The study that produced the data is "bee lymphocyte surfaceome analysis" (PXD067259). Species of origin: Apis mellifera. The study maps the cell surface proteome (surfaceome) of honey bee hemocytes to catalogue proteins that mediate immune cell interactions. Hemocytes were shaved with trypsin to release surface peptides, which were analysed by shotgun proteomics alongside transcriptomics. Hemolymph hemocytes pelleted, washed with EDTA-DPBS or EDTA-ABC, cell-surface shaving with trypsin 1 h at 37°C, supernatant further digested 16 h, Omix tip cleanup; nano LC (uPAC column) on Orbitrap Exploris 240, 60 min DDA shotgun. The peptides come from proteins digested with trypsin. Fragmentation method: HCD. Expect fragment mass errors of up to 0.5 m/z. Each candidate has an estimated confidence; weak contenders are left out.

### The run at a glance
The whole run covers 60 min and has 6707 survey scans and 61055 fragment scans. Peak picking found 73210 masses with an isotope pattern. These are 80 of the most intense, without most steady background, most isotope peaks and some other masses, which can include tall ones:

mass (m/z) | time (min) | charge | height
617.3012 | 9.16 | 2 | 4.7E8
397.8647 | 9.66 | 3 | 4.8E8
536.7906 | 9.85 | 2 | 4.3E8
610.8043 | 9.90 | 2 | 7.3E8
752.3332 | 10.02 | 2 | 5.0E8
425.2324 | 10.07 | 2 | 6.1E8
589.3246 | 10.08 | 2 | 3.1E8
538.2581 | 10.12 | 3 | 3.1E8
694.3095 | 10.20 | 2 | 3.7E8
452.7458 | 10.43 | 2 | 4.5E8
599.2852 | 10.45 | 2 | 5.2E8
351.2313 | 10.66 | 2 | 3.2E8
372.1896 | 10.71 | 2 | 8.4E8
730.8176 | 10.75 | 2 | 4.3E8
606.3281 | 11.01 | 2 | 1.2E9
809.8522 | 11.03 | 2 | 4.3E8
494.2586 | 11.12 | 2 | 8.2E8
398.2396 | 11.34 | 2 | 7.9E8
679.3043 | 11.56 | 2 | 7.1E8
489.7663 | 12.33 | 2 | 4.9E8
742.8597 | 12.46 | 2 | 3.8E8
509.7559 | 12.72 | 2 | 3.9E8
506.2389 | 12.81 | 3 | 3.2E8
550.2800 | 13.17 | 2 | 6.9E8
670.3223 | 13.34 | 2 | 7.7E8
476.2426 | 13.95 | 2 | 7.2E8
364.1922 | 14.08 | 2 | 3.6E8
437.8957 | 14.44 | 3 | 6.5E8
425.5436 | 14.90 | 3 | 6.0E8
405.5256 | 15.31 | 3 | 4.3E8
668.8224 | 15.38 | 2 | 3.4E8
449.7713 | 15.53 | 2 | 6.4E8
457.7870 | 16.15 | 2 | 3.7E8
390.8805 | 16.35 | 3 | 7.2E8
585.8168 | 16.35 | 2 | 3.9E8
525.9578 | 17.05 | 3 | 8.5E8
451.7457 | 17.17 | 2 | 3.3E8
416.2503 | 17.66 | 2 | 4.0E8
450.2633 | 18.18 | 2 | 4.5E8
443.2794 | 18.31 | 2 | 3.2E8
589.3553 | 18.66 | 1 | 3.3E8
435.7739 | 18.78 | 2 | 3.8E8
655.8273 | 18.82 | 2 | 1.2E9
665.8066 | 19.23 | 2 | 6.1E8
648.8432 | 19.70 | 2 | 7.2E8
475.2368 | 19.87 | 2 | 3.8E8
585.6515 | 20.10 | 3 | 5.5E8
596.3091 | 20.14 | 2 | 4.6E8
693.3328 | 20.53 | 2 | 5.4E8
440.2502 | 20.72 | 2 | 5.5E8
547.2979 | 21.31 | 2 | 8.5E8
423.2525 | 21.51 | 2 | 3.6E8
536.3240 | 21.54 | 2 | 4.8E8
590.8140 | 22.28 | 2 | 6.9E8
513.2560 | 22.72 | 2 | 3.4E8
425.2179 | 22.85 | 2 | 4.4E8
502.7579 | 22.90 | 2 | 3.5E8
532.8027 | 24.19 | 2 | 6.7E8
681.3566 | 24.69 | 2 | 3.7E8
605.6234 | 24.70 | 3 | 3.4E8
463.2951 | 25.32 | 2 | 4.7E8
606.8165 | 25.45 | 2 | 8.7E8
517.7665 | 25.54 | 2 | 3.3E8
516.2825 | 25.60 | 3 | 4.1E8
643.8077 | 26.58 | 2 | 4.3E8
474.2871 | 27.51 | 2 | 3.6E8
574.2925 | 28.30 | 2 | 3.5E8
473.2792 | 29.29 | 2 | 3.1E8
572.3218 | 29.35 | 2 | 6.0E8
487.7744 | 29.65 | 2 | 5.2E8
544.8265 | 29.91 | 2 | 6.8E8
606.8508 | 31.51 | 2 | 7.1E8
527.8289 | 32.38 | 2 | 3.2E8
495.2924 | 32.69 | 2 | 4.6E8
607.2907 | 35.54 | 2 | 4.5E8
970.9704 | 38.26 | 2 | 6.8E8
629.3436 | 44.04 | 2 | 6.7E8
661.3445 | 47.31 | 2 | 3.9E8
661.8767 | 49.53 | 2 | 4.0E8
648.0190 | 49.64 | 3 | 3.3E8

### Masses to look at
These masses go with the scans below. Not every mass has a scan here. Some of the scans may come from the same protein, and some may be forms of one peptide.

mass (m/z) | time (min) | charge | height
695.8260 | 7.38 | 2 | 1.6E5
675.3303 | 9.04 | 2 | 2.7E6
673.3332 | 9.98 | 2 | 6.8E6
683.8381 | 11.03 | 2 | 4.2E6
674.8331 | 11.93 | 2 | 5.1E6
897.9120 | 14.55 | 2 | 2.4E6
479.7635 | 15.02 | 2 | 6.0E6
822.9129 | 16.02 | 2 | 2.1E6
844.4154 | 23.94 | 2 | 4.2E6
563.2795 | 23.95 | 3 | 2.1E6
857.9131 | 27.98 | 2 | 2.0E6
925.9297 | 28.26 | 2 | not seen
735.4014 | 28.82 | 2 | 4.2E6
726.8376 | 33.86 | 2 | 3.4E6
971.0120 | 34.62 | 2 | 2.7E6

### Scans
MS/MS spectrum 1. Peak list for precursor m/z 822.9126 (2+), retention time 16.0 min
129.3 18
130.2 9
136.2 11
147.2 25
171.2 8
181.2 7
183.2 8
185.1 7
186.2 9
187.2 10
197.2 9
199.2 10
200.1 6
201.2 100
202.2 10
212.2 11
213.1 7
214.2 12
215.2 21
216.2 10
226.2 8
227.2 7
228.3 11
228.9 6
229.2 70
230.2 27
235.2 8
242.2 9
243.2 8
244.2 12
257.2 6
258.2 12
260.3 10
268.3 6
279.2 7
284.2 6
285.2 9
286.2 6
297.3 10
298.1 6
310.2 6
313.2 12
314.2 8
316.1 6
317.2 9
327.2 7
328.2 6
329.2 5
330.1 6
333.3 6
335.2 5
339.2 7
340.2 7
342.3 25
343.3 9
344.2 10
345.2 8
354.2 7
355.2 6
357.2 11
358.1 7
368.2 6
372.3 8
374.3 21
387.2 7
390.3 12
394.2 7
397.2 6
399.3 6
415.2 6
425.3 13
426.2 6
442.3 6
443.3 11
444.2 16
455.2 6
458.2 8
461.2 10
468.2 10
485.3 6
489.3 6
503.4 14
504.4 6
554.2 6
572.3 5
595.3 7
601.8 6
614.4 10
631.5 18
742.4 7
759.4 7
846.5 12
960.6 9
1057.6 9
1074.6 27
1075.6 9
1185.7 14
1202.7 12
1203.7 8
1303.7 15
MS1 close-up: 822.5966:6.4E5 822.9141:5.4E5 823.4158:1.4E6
Interpretation: DILTQNNSQQENLK (99%)
Interpreted peaks:
- 129.3: y1-H2O
- 147.2: y1
- 201.2: a2
- 229.2: b2
- 260.3: y2
- 342.3: b3
- 374.3: y3
- 425.3: b4-H2O
- 443.3: b4
- 485.3: y4-H2O
- 503.4: y4
- 504.4: y4 isotope
- 614.4: y5-NH3
- 631.5: y5
- 742.4: y6-NH3
- 759.4: y6
- 846.5: y7
- 960.6: y8
- 1057.6: y9-NH3
- 1074.6: y9
- 1075.6: y9 isotope
- 1185.7: y10-NH3
- 1202.7: y10
- 1203.7: y10 isotope
- 1303.7: y11

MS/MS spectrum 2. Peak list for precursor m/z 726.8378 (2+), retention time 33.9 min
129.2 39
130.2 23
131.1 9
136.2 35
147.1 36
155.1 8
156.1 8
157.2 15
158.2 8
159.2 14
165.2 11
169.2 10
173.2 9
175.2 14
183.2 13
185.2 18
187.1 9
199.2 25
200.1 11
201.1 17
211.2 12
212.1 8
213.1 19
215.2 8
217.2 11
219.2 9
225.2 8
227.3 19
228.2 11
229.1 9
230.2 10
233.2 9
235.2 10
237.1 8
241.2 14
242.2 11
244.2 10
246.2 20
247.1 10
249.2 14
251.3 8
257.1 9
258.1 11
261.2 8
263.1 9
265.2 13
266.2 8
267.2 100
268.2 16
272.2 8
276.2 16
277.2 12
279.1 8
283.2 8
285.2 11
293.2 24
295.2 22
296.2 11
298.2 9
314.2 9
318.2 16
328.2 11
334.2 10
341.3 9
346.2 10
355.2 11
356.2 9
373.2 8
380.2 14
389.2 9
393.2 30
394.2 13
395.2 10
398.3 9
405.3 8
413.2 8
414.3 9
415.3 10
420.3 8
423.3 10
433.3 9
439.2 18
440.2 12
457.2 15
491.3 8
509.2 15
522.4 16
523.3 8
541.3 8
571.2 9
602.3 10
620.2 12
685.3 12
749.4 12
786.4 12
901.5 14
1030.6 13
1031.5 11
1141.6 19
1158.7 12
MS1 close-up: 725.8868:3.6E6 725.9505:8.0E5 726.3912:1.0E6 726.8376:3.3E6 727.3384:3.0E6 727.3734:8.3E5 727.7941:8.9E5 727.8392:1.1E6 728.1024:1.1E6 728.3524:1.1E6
Interpretation: FFQEDTYEFVK (99%)
Interpreted peaks:
- 129.2: y1-H2O
- 136.2: immonium Y
- 147.1: y1
- 246.2: y2
- 267.2: a2
- 295.2: b2
- 393.2: y3
- 405.3: b3-H2O
- 423.3: b3
- 522.4: y4
- 685.3: y5
- 786.4: y6
- 901.5: y7
- 1030.6: y8
- 1158.7: y9

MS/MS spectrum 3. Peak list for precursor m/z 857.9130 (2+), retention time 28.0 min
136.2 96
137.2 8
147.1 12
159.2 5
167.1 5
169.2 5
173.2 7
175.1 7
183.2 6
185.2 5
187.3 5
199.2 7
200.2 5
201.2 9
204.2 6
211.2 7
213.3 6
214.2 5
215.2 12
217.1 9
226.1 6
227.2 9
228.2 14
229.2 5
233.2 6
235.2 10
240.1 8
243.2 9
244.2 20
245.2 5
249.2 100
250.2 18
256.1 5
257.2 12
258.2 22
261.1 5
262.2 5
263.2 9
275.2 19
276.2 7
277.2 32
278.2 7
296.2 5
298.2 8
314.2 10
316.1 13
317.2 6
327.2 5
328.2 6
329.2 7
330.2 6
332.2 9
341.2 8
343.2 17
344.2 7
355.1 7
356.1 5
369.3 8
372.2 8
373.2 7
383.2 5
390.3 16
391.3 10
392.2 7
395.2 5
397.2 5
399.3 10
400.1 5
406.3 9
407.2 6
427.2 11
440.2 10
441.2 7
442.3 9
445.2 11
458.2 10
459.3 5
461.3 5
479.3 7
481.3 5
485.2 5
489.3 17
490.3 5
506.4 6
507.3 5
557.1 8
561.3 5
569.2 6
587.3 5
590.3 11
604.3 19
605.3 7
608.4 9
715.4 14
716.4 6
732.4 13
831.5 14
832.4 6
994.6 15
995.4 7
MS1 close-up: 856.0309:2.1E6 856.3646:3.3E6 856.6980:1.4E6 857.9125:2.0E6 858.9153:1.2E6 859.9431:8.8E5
Interpretation: YLESDIYVQDVDQK (99%)
Interpreted peaks:
- 147.1: y1
- 249.2: a2
- 257.2: y2-H2O
- 258.2: y2-NH3
- 275.2: y2
- 277.2: b2
- 390.3: y3
- 406.3: b3
- 489.3: y4
- 490.3: y4 isotope
- 590.3: b5-H2O
- 604.3: y5
- 605.3: y5 isotope
- 608.4: b5
- 715.4: y6-NH3
- 716.4: y6-NH3 isotope
- 732.4: y6
- 831.5: y7
- 832.4: y7 isotope
- 994.6: y8
- 995.4: y8 isotope

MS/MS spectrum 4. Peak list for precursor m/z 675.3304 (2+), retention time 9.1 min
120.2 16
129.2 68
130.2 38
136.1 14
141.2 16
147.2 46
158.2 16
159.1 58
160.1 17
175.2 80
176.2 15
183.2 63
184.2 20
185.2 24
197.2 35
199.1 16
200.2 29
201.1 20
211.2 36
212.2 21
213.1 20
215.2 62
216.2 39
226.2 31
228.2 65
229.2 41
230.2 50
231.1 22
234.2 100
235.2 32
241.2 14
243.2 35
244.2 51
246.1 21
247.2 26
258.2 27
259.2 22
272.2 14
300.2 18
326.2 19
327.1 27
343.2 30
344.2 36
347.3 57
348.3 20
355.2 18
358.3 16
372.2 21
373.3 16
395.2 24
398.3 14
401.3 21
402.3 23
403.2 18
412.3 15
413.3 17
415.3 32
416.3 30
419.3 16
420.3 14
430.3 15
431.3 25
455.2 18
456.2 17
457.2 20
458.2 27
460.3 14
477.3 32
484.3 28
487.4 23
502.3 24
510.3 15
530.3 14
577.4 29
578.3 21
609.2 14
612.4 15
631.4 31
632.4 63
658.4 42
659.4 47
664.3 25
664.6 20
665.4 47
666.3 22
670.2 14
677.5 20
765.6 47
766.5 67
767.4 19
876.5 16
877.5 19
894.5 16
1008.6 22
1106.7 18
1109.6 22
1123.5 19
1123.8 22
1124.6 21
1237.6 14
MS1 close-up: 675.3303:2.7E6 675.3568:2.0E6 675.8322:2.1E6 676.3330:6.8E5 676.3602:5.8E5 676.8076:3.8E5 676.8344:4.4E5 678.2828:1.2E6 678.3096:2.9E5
Interpretation: LNDNQTSTEISK (99%)
Interpreted peaks:
- 129.2: y1-H2O
- 147.2: y1
- 200.2: a2
- 211.2: b2-NH3
- 228.2: b2
- 234.2: y2
- 326.2: b3-NH3
- 343.2: b3
- 347.3: y3
- 457.2: b4
- 577.4: y5
- 765.6: y7
- 876.5: y8-NH3

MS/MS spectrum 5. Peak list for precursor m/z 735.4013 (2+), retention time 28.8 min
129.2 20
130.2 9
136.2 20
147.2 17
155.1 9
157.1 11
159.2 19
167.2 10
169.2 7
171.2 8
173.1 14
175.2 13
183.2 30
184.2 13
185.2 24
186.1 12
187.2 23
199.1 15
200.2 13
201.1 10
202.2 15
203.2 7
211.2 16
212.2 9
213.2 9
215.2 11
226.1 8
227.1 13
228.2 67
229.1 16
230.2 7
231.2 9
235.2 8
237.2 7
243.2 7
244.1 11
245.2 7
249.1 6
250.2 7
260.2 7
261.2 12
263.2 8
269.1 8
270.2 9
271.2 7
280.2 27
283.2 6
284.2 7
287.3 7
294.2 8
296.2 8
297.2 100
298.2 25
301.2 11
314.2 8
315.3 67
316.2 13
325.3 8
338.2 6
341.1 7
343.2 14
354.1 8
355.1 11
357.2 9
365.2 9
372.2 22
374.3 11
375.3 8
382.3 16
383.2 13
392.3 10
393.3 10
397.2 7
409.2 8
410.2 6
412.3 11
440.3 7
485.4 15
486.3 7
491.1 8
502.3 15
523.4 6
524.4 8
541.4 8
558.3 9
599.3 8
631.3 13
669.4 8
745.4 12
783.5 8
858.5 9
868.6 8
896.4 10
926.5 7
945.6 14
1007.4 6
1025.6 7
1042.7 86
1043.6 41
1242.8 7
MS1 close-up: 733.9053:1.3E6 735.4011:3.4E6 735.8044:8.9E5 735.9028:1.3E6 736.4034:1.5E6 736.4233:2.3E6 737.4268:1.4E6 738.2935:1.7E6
Interpretation: LNSLPSLNEQNLK (98%)
Interpreted peaks:
- 129.2: y1-H2O
- 147.2: y1
- 211.2: b2-NH3
- 228.2: b2
- 243.2: y2-NH3
- 260.2: y2
- 287.3: a3
- 297.2: b3-H2O
- 315.3: b3
- 374.3: y3
- 485.4: y4-NH3
- 486.3: y4-NH3 isotope
- 502.3: y4
- 631.3: y5
- 745.4: y6
- 858.5: y7
- 945.6: y8
- 1025.6: y9-NH3
- 1042.7: y9
- 1043.6: y9 isotope
- 1242.8: y11

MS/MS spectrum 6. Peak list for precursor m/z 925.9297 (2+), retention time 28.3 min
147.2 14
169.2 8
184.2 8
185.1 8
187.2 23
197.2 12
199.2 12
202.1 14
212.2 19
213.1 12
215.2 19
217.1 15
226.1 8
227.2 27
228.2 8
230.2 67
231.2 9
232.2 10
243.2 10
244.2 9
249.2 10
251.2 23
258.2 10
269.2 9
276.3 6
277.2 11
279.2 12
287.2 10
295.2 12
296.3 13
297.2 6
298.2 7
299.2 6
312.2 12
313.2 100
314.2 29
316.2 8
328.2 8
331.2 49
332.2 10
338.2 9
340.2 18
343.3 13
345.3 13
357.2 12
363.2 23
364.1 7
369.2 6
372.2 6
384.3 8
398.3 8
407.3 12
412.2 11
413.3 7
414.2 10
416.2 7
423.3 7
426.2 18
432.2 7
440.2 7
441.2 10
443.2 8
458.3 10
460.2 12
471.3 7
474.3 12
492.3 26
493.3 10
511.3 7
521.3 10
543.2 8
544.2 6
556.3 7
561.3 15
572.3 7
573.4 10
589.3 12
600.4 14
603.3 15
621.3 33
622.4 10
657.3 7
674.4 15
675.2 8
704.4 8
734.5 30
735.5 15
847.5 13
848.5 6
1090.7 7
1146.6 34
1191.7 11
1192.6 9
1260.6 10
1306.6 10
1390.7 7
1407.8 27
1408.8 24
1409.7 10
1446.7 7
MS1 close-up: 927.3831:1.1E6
Interpretation: NDTITDTNEIIEESEK (99%)
Interpreted peaks:
- 147.2: y1
- 202.1: a2
- 212.2: b2-H2O
- 230.2: b2
- 258.2: y2-H2O
- 276.3: y2
- 313.2: b3-H2O
- 331.2: b3
- 345.3: y3-H2O
- 363.2: y3
- 364.1: y3 isotope
- 416.2: a4
- 426.2: b4-H2O
- 474.3: y4-H2O
- 492.3: y4
- 493.3: y4 isotope
- 603.3: y5-H2O
- 621.3: y5
- 622.4: y5 isotope
- 704.4: y12(2+)
- 734.5: y6
- 735.5: y6 isotope
- 847.5: y7
- 848.5: y7 isotope
- 1090.7: y9
- 1191.7: y10
- 1192.6: y10 isotope
- 1306.6: y11
- 1390.7: y12-NH3
- 1407.8: y12
- 1408.8: y12 isotope

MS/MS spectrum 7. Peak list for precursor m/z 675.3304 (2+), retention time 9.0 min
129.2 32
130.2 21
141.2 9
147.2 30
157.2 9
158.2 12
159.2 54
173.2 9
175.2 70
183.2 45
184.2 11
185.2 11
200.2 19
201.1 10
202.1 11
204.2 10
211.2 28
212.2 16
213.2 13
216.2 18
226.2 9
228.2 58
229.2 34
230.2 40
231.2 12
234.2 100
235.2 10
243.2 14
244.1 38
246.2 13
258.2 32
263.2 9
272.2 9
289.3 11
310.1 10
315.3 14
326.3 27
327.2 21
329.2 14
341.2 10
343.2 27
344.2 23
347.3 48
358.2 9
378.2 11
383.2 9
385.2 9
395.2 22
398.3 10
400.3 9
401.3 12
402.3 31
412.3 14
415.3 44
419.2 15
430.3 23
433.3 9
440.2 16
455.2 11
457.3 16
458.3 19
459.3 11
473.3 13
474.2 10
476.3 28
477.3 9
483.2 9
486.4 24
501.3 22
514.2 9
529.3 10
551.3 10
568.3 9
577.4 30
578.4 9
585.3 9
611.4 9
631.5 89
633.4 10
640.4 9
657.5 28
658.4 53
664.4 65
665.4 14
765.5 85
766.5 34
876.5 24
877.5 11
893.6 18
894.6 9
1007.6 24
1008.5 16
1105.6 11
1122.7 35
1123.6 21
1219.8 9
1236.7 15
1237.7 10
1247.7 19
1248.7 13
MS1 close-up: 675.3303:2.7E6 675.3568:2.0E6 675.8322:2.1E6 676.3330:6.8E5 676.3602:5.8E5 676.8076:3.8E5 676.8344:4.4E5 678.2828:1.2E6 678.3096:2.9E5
The same precursor as scan 4 and at about the same time. Shared peaks include that scan's b2, b3, b4, y1, y2, y3, y5 and y7.
Interpretation: LNDNQTSTEISK (99%)
Interpreted peaks:
- 129.2: y1-H2O
- 147.2: y1
- 200.2: a2
- 211.2: b2-NH3
- 216.2: y2-H2O
- 228.2: b2
- 234.2: y2
- 315.3: a3
- 326.3: b3-NH3
- 343.2: b3
- 347.3: y3
- 383.2: y7(2+)
- 440.2: b4-NH3
- 457.3: b4
- 458.3: y4-H2O
- 476.3: y4
- 477.3: y4 isotope
- 568.3: b5-NH3
- 577.4: y5
- 578.4: y5 isotope
- 585.3: b5
- 664.4: y6
- 665.4: y6 isotope
- 765.5: y7
- 766.5: y7 isotope
- 876.5: y8-NH3
- 877.5: y8-NH3 isotope
- 893.6: y8
- 894.6: y8 isotope
- 1007.6: y9
- 1008.5: y9 isotope
- 1105.6: y10-NH3
- 1122.7: y10
- 1123.6: y10 isotope
- 1236.7: y11
- 1237.7: y11 isotope

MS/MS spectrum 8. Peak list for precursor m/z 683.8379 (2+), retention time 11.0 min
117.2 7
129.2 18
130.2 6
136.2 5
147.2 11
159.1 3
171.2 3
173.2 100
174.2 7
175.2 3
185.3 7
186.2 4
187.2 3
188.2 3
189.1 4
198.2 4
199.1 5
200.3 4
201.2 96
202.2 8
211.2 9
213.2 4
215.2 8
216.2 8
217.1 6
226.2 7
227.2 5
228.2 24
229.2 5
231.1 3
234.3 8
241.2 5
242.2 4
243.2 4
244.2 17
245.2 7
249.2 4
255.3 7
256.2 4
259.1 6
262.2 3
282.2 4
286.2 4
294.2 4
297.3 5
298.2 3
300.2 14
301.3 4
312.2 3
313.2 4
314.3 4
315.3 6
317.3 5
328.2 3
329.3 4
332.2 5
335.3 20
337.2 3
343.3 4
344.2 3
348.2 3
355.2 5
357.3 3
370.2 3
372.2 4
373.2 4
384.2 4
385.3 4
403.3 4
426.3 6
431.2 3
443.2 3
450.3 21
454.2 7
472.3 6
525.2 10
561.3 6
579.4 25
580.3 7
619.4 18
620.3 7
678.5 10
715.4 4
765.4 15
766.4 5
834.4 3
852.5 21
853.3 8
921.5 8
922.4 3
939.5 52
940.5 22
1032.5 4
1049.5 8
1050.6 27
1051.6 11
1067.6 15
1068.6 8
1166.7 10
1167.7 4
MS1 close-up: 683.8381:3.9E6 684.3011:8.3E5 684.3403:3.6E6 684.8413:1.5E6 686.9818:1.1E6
Interpretation: SLVQSSSVEDTSK (99%)
Interpreted peaks:
- 129.2: y1-H2O
- 147.2: y1
- 173.2: a2
- 201.2: b2
- 234.3: y2
- 282.2: b3-H2O
- 300.2: b3
- 317.3: y3-H2O
- 335.3: y3
- 450.3: y4
- 561.3: y5-H2O
- 579.4: y5
- 580.3: y5 isotope
- 678.5: y6
- 765.4: y7
- 766.4: y7 isotope
- 834.4: y8-H2O
- 852.5: y8
- 853.3: y8 isotope
- 921.5: y9-H2O
- 939.5: y9
- 940.5: y9 isotope
- 1032.5: b10
- 1049.5: y10-H2O
- 1050.6: y10-NH3
- 1051.6: y10-NH3 isotope
- 1067.6: y10
- 1068.6: y10 isotope
- 1166.7: y11
- 1167.7: y11 isotope

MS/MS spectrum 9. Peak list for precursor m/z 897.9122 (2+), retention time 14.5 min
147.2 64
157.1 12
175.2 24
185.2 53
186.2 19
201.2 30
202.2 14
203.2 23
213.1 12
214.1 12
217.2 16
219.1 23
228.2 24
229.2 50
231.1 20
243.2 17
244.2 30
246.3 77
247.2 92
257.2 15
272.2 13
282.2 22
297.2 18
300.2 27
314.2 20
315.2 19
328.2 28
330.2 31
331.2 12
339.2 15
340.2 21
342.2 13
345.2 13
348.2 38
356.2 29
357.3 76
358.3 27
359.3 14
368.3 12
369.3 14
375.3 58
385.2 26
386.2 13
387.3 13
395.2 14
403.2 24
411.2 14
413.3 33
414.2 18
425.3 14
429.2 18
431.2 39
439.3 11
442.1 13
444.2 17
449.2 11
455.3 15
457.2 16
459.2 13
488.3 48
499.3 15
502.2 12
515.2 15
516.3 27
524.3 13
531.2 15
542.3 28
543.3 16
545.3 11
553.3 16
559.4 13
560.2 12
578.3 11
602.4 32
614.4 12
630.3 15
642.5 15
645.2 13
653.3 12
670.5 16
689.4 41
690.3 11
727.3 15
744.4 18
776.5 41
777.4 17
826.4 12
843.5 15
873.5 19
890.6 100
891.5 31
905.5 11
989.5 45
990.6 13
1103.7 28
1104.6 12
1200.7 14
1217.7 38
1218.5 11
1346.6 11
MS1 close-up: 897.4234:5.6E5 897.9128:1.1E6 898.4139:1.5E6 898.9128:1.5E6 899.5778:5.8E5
Interpretation: MDTTENNVNSSNIEVK (99%)
Interpreted peaks:
- 147.2: y1
- 219.1: a2
- 229.2: b2-H2O or y2-NH3
- 246.3: y2
- 247.2: b2
- 330.2: b3-H2O
- 348.2: b3
- 357.3: y3-H2O
- 375.3: y3
- 431.2: b4-H2O
- 449.2: b4
- 488.3: y4
- 578.3: b5
- 602.4: y5
- 689.4: y6
- 690.3: y6 isotope
- 776.5: y7
- 777.4: y7 isotope
- 873.5: y8-NH3
- 890.6: y8
- 891.5: y8 isotope
- 905.5: b8
- 989.5: y9
- 990.6: y9 isotope
- 1103.7: y10
- 1104.6: y10 isotope
- 1200.7: y11-NH3
- 1217.7: y11
- 1218.5: y11 isotope
- 1346.6: y12

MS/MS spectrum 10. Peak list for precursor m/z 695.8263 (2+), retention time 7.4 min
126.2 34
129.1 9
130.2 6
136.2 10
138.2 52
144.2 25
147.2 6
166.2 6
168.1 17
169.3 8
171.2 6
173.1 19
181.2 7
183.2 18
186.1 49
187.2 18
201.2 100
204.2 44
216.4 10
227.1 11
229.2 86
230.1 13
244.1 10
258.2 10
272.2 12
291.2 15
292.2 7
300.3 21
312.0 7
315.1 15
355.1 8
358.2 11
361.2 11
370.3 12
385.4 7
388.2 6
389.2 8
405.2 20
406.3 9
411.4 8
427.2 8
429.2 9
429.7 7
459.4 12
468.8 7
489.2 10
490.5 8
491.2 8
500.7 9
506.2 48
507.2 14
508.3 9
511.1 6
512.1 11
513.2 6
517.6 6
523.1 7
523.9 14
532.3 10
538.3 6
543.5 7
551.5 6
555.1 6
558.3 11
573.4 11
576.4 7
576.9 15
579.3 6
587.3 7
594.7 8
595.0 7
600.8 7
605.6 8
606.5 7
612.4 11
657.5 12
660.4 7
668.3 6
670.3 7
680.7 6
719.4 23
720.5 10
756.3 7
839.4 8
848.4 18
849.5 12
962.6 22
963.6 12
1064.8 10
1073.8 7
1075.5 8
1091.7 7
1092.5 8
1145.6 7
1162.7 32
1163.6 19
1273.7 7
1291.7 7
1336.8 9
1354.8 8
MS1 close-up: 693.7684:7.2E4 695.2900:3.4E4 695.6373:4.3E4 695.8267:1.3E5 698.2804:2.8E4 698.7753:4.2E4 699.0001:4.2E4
Interpretation: VEAENENVTNGSK (99%)
Interpreted peaks:
- 129.1: y1-H2O
- 147.2: y1
- 201.2: a2
- 229.2: b2
- 272.2: a3
- 291.2: y3
- 300.3: b3
- 388.2: y4-NH3
- 405.2: y4
- 411.4: b4-H2O
- 429.2: b4
- 489.2: y5-NH3
- 506.2: y5
- 507.2: y5 isotope
- 587.3: y6-H2O
- 719.4: y7
- 720.5: y7 isotope
- 848.4: y8
- 849.5: y8 isotope
- 962.6: y9
- 963.6: y9 isotope
- 1091.7: y10
- 1145.6: y11-NH3
- 1162.7: y11
- 1163.6: y11 isotope
- 1273.7: y12-H2O
- 1291.7: y12

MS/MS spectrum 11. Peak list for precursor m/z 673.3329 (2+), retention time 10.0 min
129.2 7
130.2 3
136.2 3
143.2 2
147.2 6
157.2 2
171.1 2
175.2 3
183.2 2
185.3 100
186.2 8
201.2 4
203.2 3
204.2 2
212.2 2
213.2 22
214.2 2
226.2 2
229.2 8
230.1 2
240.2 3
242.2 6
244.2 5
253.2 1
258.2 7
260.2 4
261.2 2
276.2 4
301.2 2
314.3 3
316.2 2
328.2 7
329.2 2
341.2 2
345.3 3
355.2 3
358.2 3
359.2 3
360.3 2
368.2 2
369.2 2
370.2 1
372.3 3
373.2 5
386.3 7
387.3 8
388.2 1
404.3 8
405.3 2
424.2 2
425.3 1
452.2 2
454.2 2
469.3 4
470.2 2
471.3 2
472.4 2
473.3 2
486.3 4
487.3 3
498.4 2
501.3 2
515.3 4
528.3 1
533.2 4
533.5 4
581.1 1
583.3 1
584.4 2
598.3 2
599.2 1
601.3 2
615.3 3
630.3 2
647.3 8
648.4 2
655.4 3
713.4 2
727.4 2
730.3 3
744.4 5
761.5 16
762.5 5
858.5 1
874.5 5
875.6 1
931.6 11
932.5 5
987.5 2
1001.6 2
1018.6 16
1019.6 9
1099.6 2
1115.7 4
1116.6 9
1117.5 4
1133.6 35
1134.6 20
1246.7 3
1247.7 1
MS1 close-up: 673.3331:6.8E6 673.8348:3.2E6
Interpretation: VIDSGLNNEQEK (99%)
Interpreted peaks:
- 129.2: y1-H2O
- 147.2: y1
- 185.3: a2
- 213.2: b2
- 258.2: y2-H2O
- 276.2: y2
- 328.2: b3
- 386.3: y3-H2O
- 387.3: a4 or y3-NH3
- 404.3: y3
- 405.3: y3 isotope
- 515.3: y4-H2O
- 533.2: y4
- 630.3: y5-NH3
- 647.3: y5
- 648.4: y5 isotope
- 744.4: y6-NH3
- 761.5: y6
- 762.5: y6 isotope
- 874.5: y7
- 875.6: y7 isotope
- 931.6: y8
- 932.5: y8 isotope
- 1001.6: y9-NH3
- 1018.6: y9
- 1019.6: y9 isotope
- 1115.7: y10-H2O
- 1116.6: y10-NH3
- 1117.5: y10-NH3 isotope
- 1133.6: y10
- 1134.6: y10 isotope
- 1246.7: y11
- 1247.7: y11 isotope

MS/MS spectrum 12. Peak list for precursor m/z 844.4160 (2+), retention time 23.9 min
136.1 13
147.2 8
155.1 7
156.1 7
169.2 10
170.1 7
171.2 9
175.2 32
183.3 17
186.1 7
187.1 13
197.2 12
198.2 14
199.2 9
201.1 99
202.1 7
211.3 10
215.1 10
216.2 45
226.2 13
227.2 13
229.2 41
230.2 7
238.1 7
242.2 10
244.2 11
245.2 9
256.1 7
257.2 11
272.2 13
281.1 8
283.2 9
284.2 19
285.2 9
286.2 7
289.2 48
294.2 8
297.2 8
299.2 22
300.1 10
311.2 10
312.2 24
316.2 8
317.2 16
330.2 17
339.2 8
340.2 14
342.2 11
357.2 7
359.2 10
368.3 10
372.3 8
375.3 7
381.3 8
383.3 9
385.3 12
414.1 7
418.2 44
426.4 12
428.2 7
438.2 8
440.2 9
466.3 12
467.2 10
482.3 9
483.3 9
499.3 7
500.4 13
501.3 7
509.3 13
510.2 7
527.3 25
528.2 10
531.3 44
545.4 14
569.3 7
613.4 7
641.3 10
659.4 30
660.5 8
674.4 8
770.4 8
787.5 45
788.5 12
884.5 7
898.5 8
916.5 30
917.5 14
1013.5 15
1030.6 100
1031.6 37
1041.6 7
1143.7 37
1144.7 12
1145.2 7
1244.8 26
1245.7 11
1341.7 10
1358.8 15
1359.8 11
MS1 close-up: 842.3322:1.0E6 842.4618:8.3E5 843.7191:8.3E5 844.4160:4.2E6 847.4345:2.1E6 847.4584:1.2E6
Interpretation: DLTNTLNEQQIENR (99%)
Interpreted peaks:
- 175.2: y1
- 201.1: a2
- 211.3: b2-H2O
- 229.2: b2
- 272.2: y2-NH3
- 289.2: y2
- 312.2: b3-H2O
- 330.2: b3
- 418.2: y3
- 527.3: b5-H2O
- 531.3: y4
- 545.4: b5
- 641.3: b6-NH3
- 659.4: y5
- 660.5: y5 isotope
- 770.4: y6-NH3
- 787.5: y6
- 788.5: y6 isotope
- 884.5: b8-NH3
- 898.5: y7-H2O
- 916.5: y7
- 917.5: y7 isotope
- 1013.5: y8-NH3
- 1030.6: y8
- 1031.6: y8 isotope
- 1143.7: y9
- 1144.7: y9 isotope
- 1244.8: y10
- 1245.7: y10 isotope
- 1341.7: y11-NH3
- 1358.8: y11
- 1359.8: y11 isotope

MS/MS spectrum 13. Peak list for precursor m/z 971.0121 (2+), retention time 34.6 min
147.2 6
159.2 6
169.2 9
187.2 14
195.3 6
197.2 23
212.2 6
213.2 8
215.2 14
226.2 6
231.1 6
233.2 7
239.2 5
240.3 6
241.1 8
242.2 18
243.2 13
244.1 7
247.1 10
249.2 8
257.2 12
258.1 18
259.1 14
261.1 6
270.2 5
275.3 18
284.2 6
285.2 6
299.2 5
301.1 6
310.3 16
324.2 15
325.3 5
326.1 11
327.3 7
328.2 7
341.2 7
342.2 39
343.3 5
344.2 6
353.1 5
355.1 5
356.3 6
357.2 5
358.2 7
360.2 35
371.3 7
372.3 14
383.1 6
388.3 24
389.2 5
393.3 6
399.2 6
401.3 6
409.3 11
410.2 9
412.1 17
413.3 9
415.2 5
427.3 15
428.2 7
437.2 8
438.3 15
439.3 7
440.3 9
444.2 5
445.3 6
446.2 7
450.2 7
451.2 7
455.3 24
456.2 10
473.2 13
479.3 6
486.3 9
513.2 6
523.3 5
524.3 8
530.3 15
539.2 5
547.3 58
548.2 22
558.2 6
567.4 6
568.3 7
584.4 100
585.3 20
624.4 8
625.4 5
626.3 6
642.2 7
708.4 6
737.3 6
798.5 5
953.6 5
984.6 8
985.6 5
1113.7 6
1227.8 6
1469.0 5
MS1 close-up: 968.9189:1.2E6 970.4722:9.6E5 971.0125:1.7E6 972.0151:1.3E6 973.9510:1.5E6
Interpretation: EETIIQNEGETIPVIQK (99%)
Interpreted peaks:
- 147.2: y1
- 231.1: a2
- 241.1: b2-H2O
- 257.2: y2-H2O
- 258.1: y2-NH3
- 259.1: b2
- 275.3: y2
- 342.2: b3-H2O
- 360.2: b3
- 371.3: y3-NH3
- 388.3: y3
- 389.2: y3 isotope
- 445.3: a4
- 455.3: b4-H2O
- 473.2: b4
- 567.4: y5-NH3
- 568.3: b5-H2O
- 584.4: y5
- 585.3: y5 isotope
- 798.5: y7
- 984.6: y9
- 985.6: y9 isotope
- 1113.7: y10
- 1227.8: y11
- 1469.0: y13

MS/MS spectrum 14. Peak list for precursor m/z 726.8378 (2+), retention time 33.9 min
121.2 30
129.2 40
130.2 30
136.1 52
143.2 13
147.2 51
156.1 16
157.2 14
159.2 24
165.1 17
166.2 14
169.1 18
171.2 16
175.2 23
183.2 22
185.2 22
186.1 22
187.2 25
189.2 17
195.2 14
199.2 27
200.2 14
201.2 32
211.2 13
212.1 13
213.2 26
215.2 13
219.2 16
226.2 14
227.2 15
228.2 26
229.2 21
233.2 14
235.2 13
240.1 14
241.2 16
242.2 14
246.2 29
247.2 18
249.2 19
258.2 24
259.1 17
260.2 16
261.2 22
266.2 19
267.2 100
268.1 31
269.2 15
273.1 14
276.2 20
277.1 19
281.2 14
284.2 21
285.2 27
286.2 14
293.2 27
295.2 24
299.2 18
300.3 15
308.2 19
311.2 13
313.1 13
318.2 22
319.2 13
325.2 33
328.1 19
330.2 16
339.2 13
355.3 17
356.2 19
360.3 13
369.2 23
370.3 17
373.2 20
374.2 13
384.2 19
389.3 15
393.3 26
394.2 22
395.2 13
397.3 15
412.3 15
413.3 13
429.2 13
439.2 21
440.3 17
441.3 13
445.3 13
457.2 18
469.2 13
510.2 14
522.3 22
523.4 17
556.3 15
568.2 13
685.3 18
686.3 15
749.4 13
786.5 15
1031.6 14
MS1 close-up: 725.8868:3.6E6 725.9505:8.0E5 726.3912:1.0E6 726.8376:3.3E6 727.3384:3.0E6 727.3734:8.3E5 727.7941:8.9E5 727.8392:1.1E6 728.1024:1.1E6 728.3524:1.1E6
The same precursor as scan 2 and at about the same time. Recurring here: that scan's b2, y1, y2, y3, y4, y5 and y6.
Interpretation: FFQEDTYEFVK (99%)
Interpreted peaks:
- 129.2: y1-H2O
- 136.1: immonium Y
- 147.2: y1
- 228.2: y2-H2O
- 246.2: y2
- 267.2: a2
- 295.2: b2
- 393.3: y3
- 522.3: y4
- 685.3: y5
- 786.5: y6

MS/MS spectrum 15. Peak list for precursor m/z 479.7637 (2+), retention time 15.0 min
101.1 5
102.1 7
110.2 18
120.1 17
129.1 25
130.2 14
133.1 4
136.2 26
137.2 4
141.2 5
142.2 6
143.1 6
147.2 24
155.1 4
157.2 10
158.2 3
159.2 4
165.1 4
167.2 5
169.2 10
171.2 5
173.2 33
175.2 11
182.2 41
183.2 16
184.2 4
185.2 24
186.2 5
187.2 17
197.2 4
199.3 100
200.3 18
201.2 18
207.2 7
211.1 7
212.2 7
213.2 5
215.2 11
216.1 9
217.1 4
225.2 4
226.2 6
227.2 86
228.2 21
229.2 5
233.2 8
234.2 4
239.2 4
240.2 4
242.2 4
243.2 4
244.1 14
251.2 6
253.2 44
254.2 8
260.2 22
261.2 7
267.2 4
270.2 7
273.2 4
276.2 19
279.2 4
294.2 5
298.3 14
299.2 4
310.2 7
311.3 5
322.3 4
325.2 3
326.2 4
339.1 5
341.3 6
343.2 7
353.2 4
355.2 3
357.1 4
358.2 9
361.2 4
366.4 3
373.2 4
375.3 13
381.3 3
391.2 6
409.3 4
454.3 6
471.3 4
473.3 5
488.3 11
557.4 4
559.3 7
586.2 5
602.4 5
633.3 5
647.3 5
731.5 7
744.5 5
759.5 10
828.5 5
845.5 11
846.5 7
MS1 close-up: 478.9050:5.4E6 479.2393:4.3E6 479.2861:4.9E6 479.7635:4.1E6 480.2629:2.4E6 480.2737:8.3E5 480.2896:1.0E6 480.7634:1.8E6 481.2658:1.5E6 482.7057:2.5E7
Interpretation: INENIDLK (90%)
Interpreted peaks:
- 129.1: y1-H2O
- 147.2: y1
- 211.1: b2-NH3
- 228.2: b2
- 242.2: y2-H2O
- 243.2: y2-NH3
- 260.2: y2
- 339.1: b3-H2O
- 358.2: y3-NH3
- 375.3: y3
- 454.3: b4-NH3
- 488.3: y4
- 602.4: y5
- 731.5: y6
- 845.5: y7
- 846.5: y7 isotope

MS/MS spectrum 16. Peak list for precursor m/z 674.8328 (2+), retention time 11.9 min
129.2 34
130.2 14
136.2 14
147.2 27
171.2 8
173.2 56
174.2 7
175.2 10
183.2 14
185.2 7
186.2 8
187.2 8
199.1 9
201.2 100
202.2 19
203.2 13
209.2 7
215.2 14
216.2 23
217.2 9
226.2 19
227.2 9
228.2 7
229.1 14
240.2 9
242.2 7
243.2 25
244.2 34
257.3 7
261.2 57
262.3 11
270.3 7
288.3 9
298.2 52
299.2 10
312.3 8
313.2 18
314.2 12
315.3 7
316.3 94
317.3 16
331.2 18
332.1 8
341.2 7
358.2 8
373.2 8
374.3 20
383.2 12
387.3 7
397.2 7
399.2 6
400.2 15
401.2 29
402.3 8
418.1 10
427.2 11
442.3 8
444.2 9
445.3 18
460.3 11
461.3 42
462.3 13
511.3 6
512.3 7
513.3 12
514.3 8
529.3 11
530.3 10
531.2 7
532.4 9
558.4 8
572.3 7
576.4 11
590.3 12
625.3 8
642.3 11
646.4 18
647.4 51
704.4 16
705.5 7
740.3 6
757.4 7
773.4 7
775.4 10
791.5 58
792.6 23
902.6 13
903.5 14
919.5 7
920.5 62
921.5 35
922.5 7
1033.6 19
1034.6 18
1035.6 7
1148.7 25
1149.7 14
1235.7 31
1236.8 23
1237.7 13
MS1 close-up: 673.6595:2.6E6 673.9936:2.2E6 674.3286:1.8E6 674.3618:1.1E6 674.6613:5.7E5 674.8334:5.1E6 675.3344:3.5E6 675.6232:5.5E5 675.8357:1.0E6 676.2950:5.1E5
Interpretation: ISDIESNESINK (99%)
Interpreted peaks:
- 129.2: y1-H2O
- 147.2: y1
- 173.2: a2
- 183.2: b2-H2O
- 201.2: b2
- 243.2: y2-H2O
- 244.2: y2-NH3
- 261.2: y2
- 288.3: a3
- 298.2: b3-H2O
- 316.3: b3
- 374.3: y3
- 387.3: y7-H2O(2+)
- 401.2: a4
- 461.3: y4
- 462.3: y4 isotope
- 558.4: b5
- 572.3: y5-H2O
- 590.3: y5
- 704.4: y6
- 705.5: y6 isotope
- 773.4: y7-H2O
- 791.5: y7
- 792.6: y7 isotope
- 920.5: y8
- 921.5: y8 isotope
- 1033.6: y9
- 1148.7: y10
- 1149.7: y10 isotope
- 1235.7: y11
- 1236.8: y11 isotope

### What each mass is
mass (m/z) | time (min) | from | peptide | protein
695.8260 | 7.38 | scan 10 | VEAENENVTNGSK | Uncharacterized protein LOC551566 (A0A7M7L9E6)
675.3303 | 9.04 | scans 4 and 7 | LNDNQTSTEISK | Uncharacterized protein LOC551566 (A0A7M7L9E6)
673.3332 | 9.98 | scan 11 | VIDSGLNNEQEK | Uncharacterized protein LOC551566 (A0A7M7L9E6)
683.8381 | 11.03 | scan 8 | SLVQSSSVEDTSK | Uncharacterized protein LOC551566 (A0A7M7L9E6)
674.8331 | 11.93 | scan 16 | ISDIESNESINK | Uncharacterized protein LOC551566 (A0A7M7L9E6)
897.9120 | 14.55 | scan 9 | MDTTENNVNSSNIEVK | Uncharacterized protein LOC551566 (A0A7M7L9E6)
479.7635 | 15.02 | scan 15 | INENIDLK | Uncharacterized protein LOC551566 (A0A7M7L9E6)
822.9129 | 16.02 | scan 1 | DILTQNNSQQENLK | Uncharacterized protein LOC551566 (A0A7M7L9E6)
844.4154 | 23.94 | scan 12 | DLTNTLNEQQIENR | Uncharacterized protein LOC551566 (A0A7M7L9E6)
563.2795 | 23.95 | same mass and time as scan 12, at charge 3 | DLTNTLNEQQIENR | Uncharacterized protein LOC551566 (A0A7M7L9E6)
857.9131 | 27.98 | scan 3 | YLESDIYVQDVDQK | Uncharacterized protein LOC551566 (A0A7M7L9E6)
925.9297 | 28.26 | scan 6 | NDTITDTNEIIEESEK | Uncharacterized protein LOC551566 (A0A7M7L9E6)
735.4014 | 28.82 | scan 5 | LNSLPSLNEQNLK | Uncharacterized protein LOC551566 (A0A7M7L9E6)
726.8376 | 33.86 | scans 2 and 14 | FFQEDTYEFVK | Uncharacterized protein LOC551566 (A0A7M7L9E6)
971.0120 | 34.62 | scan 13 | EETIIQNEGETIPVIQK | Uncharacterized protein LOC551566 (A0A7M7L9E6)

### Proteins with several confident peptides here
- Scans 1, 2, 3, 4, 5, 6, 7, 8, 9, 10, 11, 12, 13, 14, 15 and 16: 14 peptides of Uncharacterized protein LOC551566 (LOC551566, A0A7M7L9E6). These scans cover residues 53-63, 341-356, 400-411, 505-517, 573-585, 767-780, 816-823, 835-850, 869-880, 928-941, 1001-1012, 1062-1078, 1104-1117 and 1274-1286 of its 3128 residues.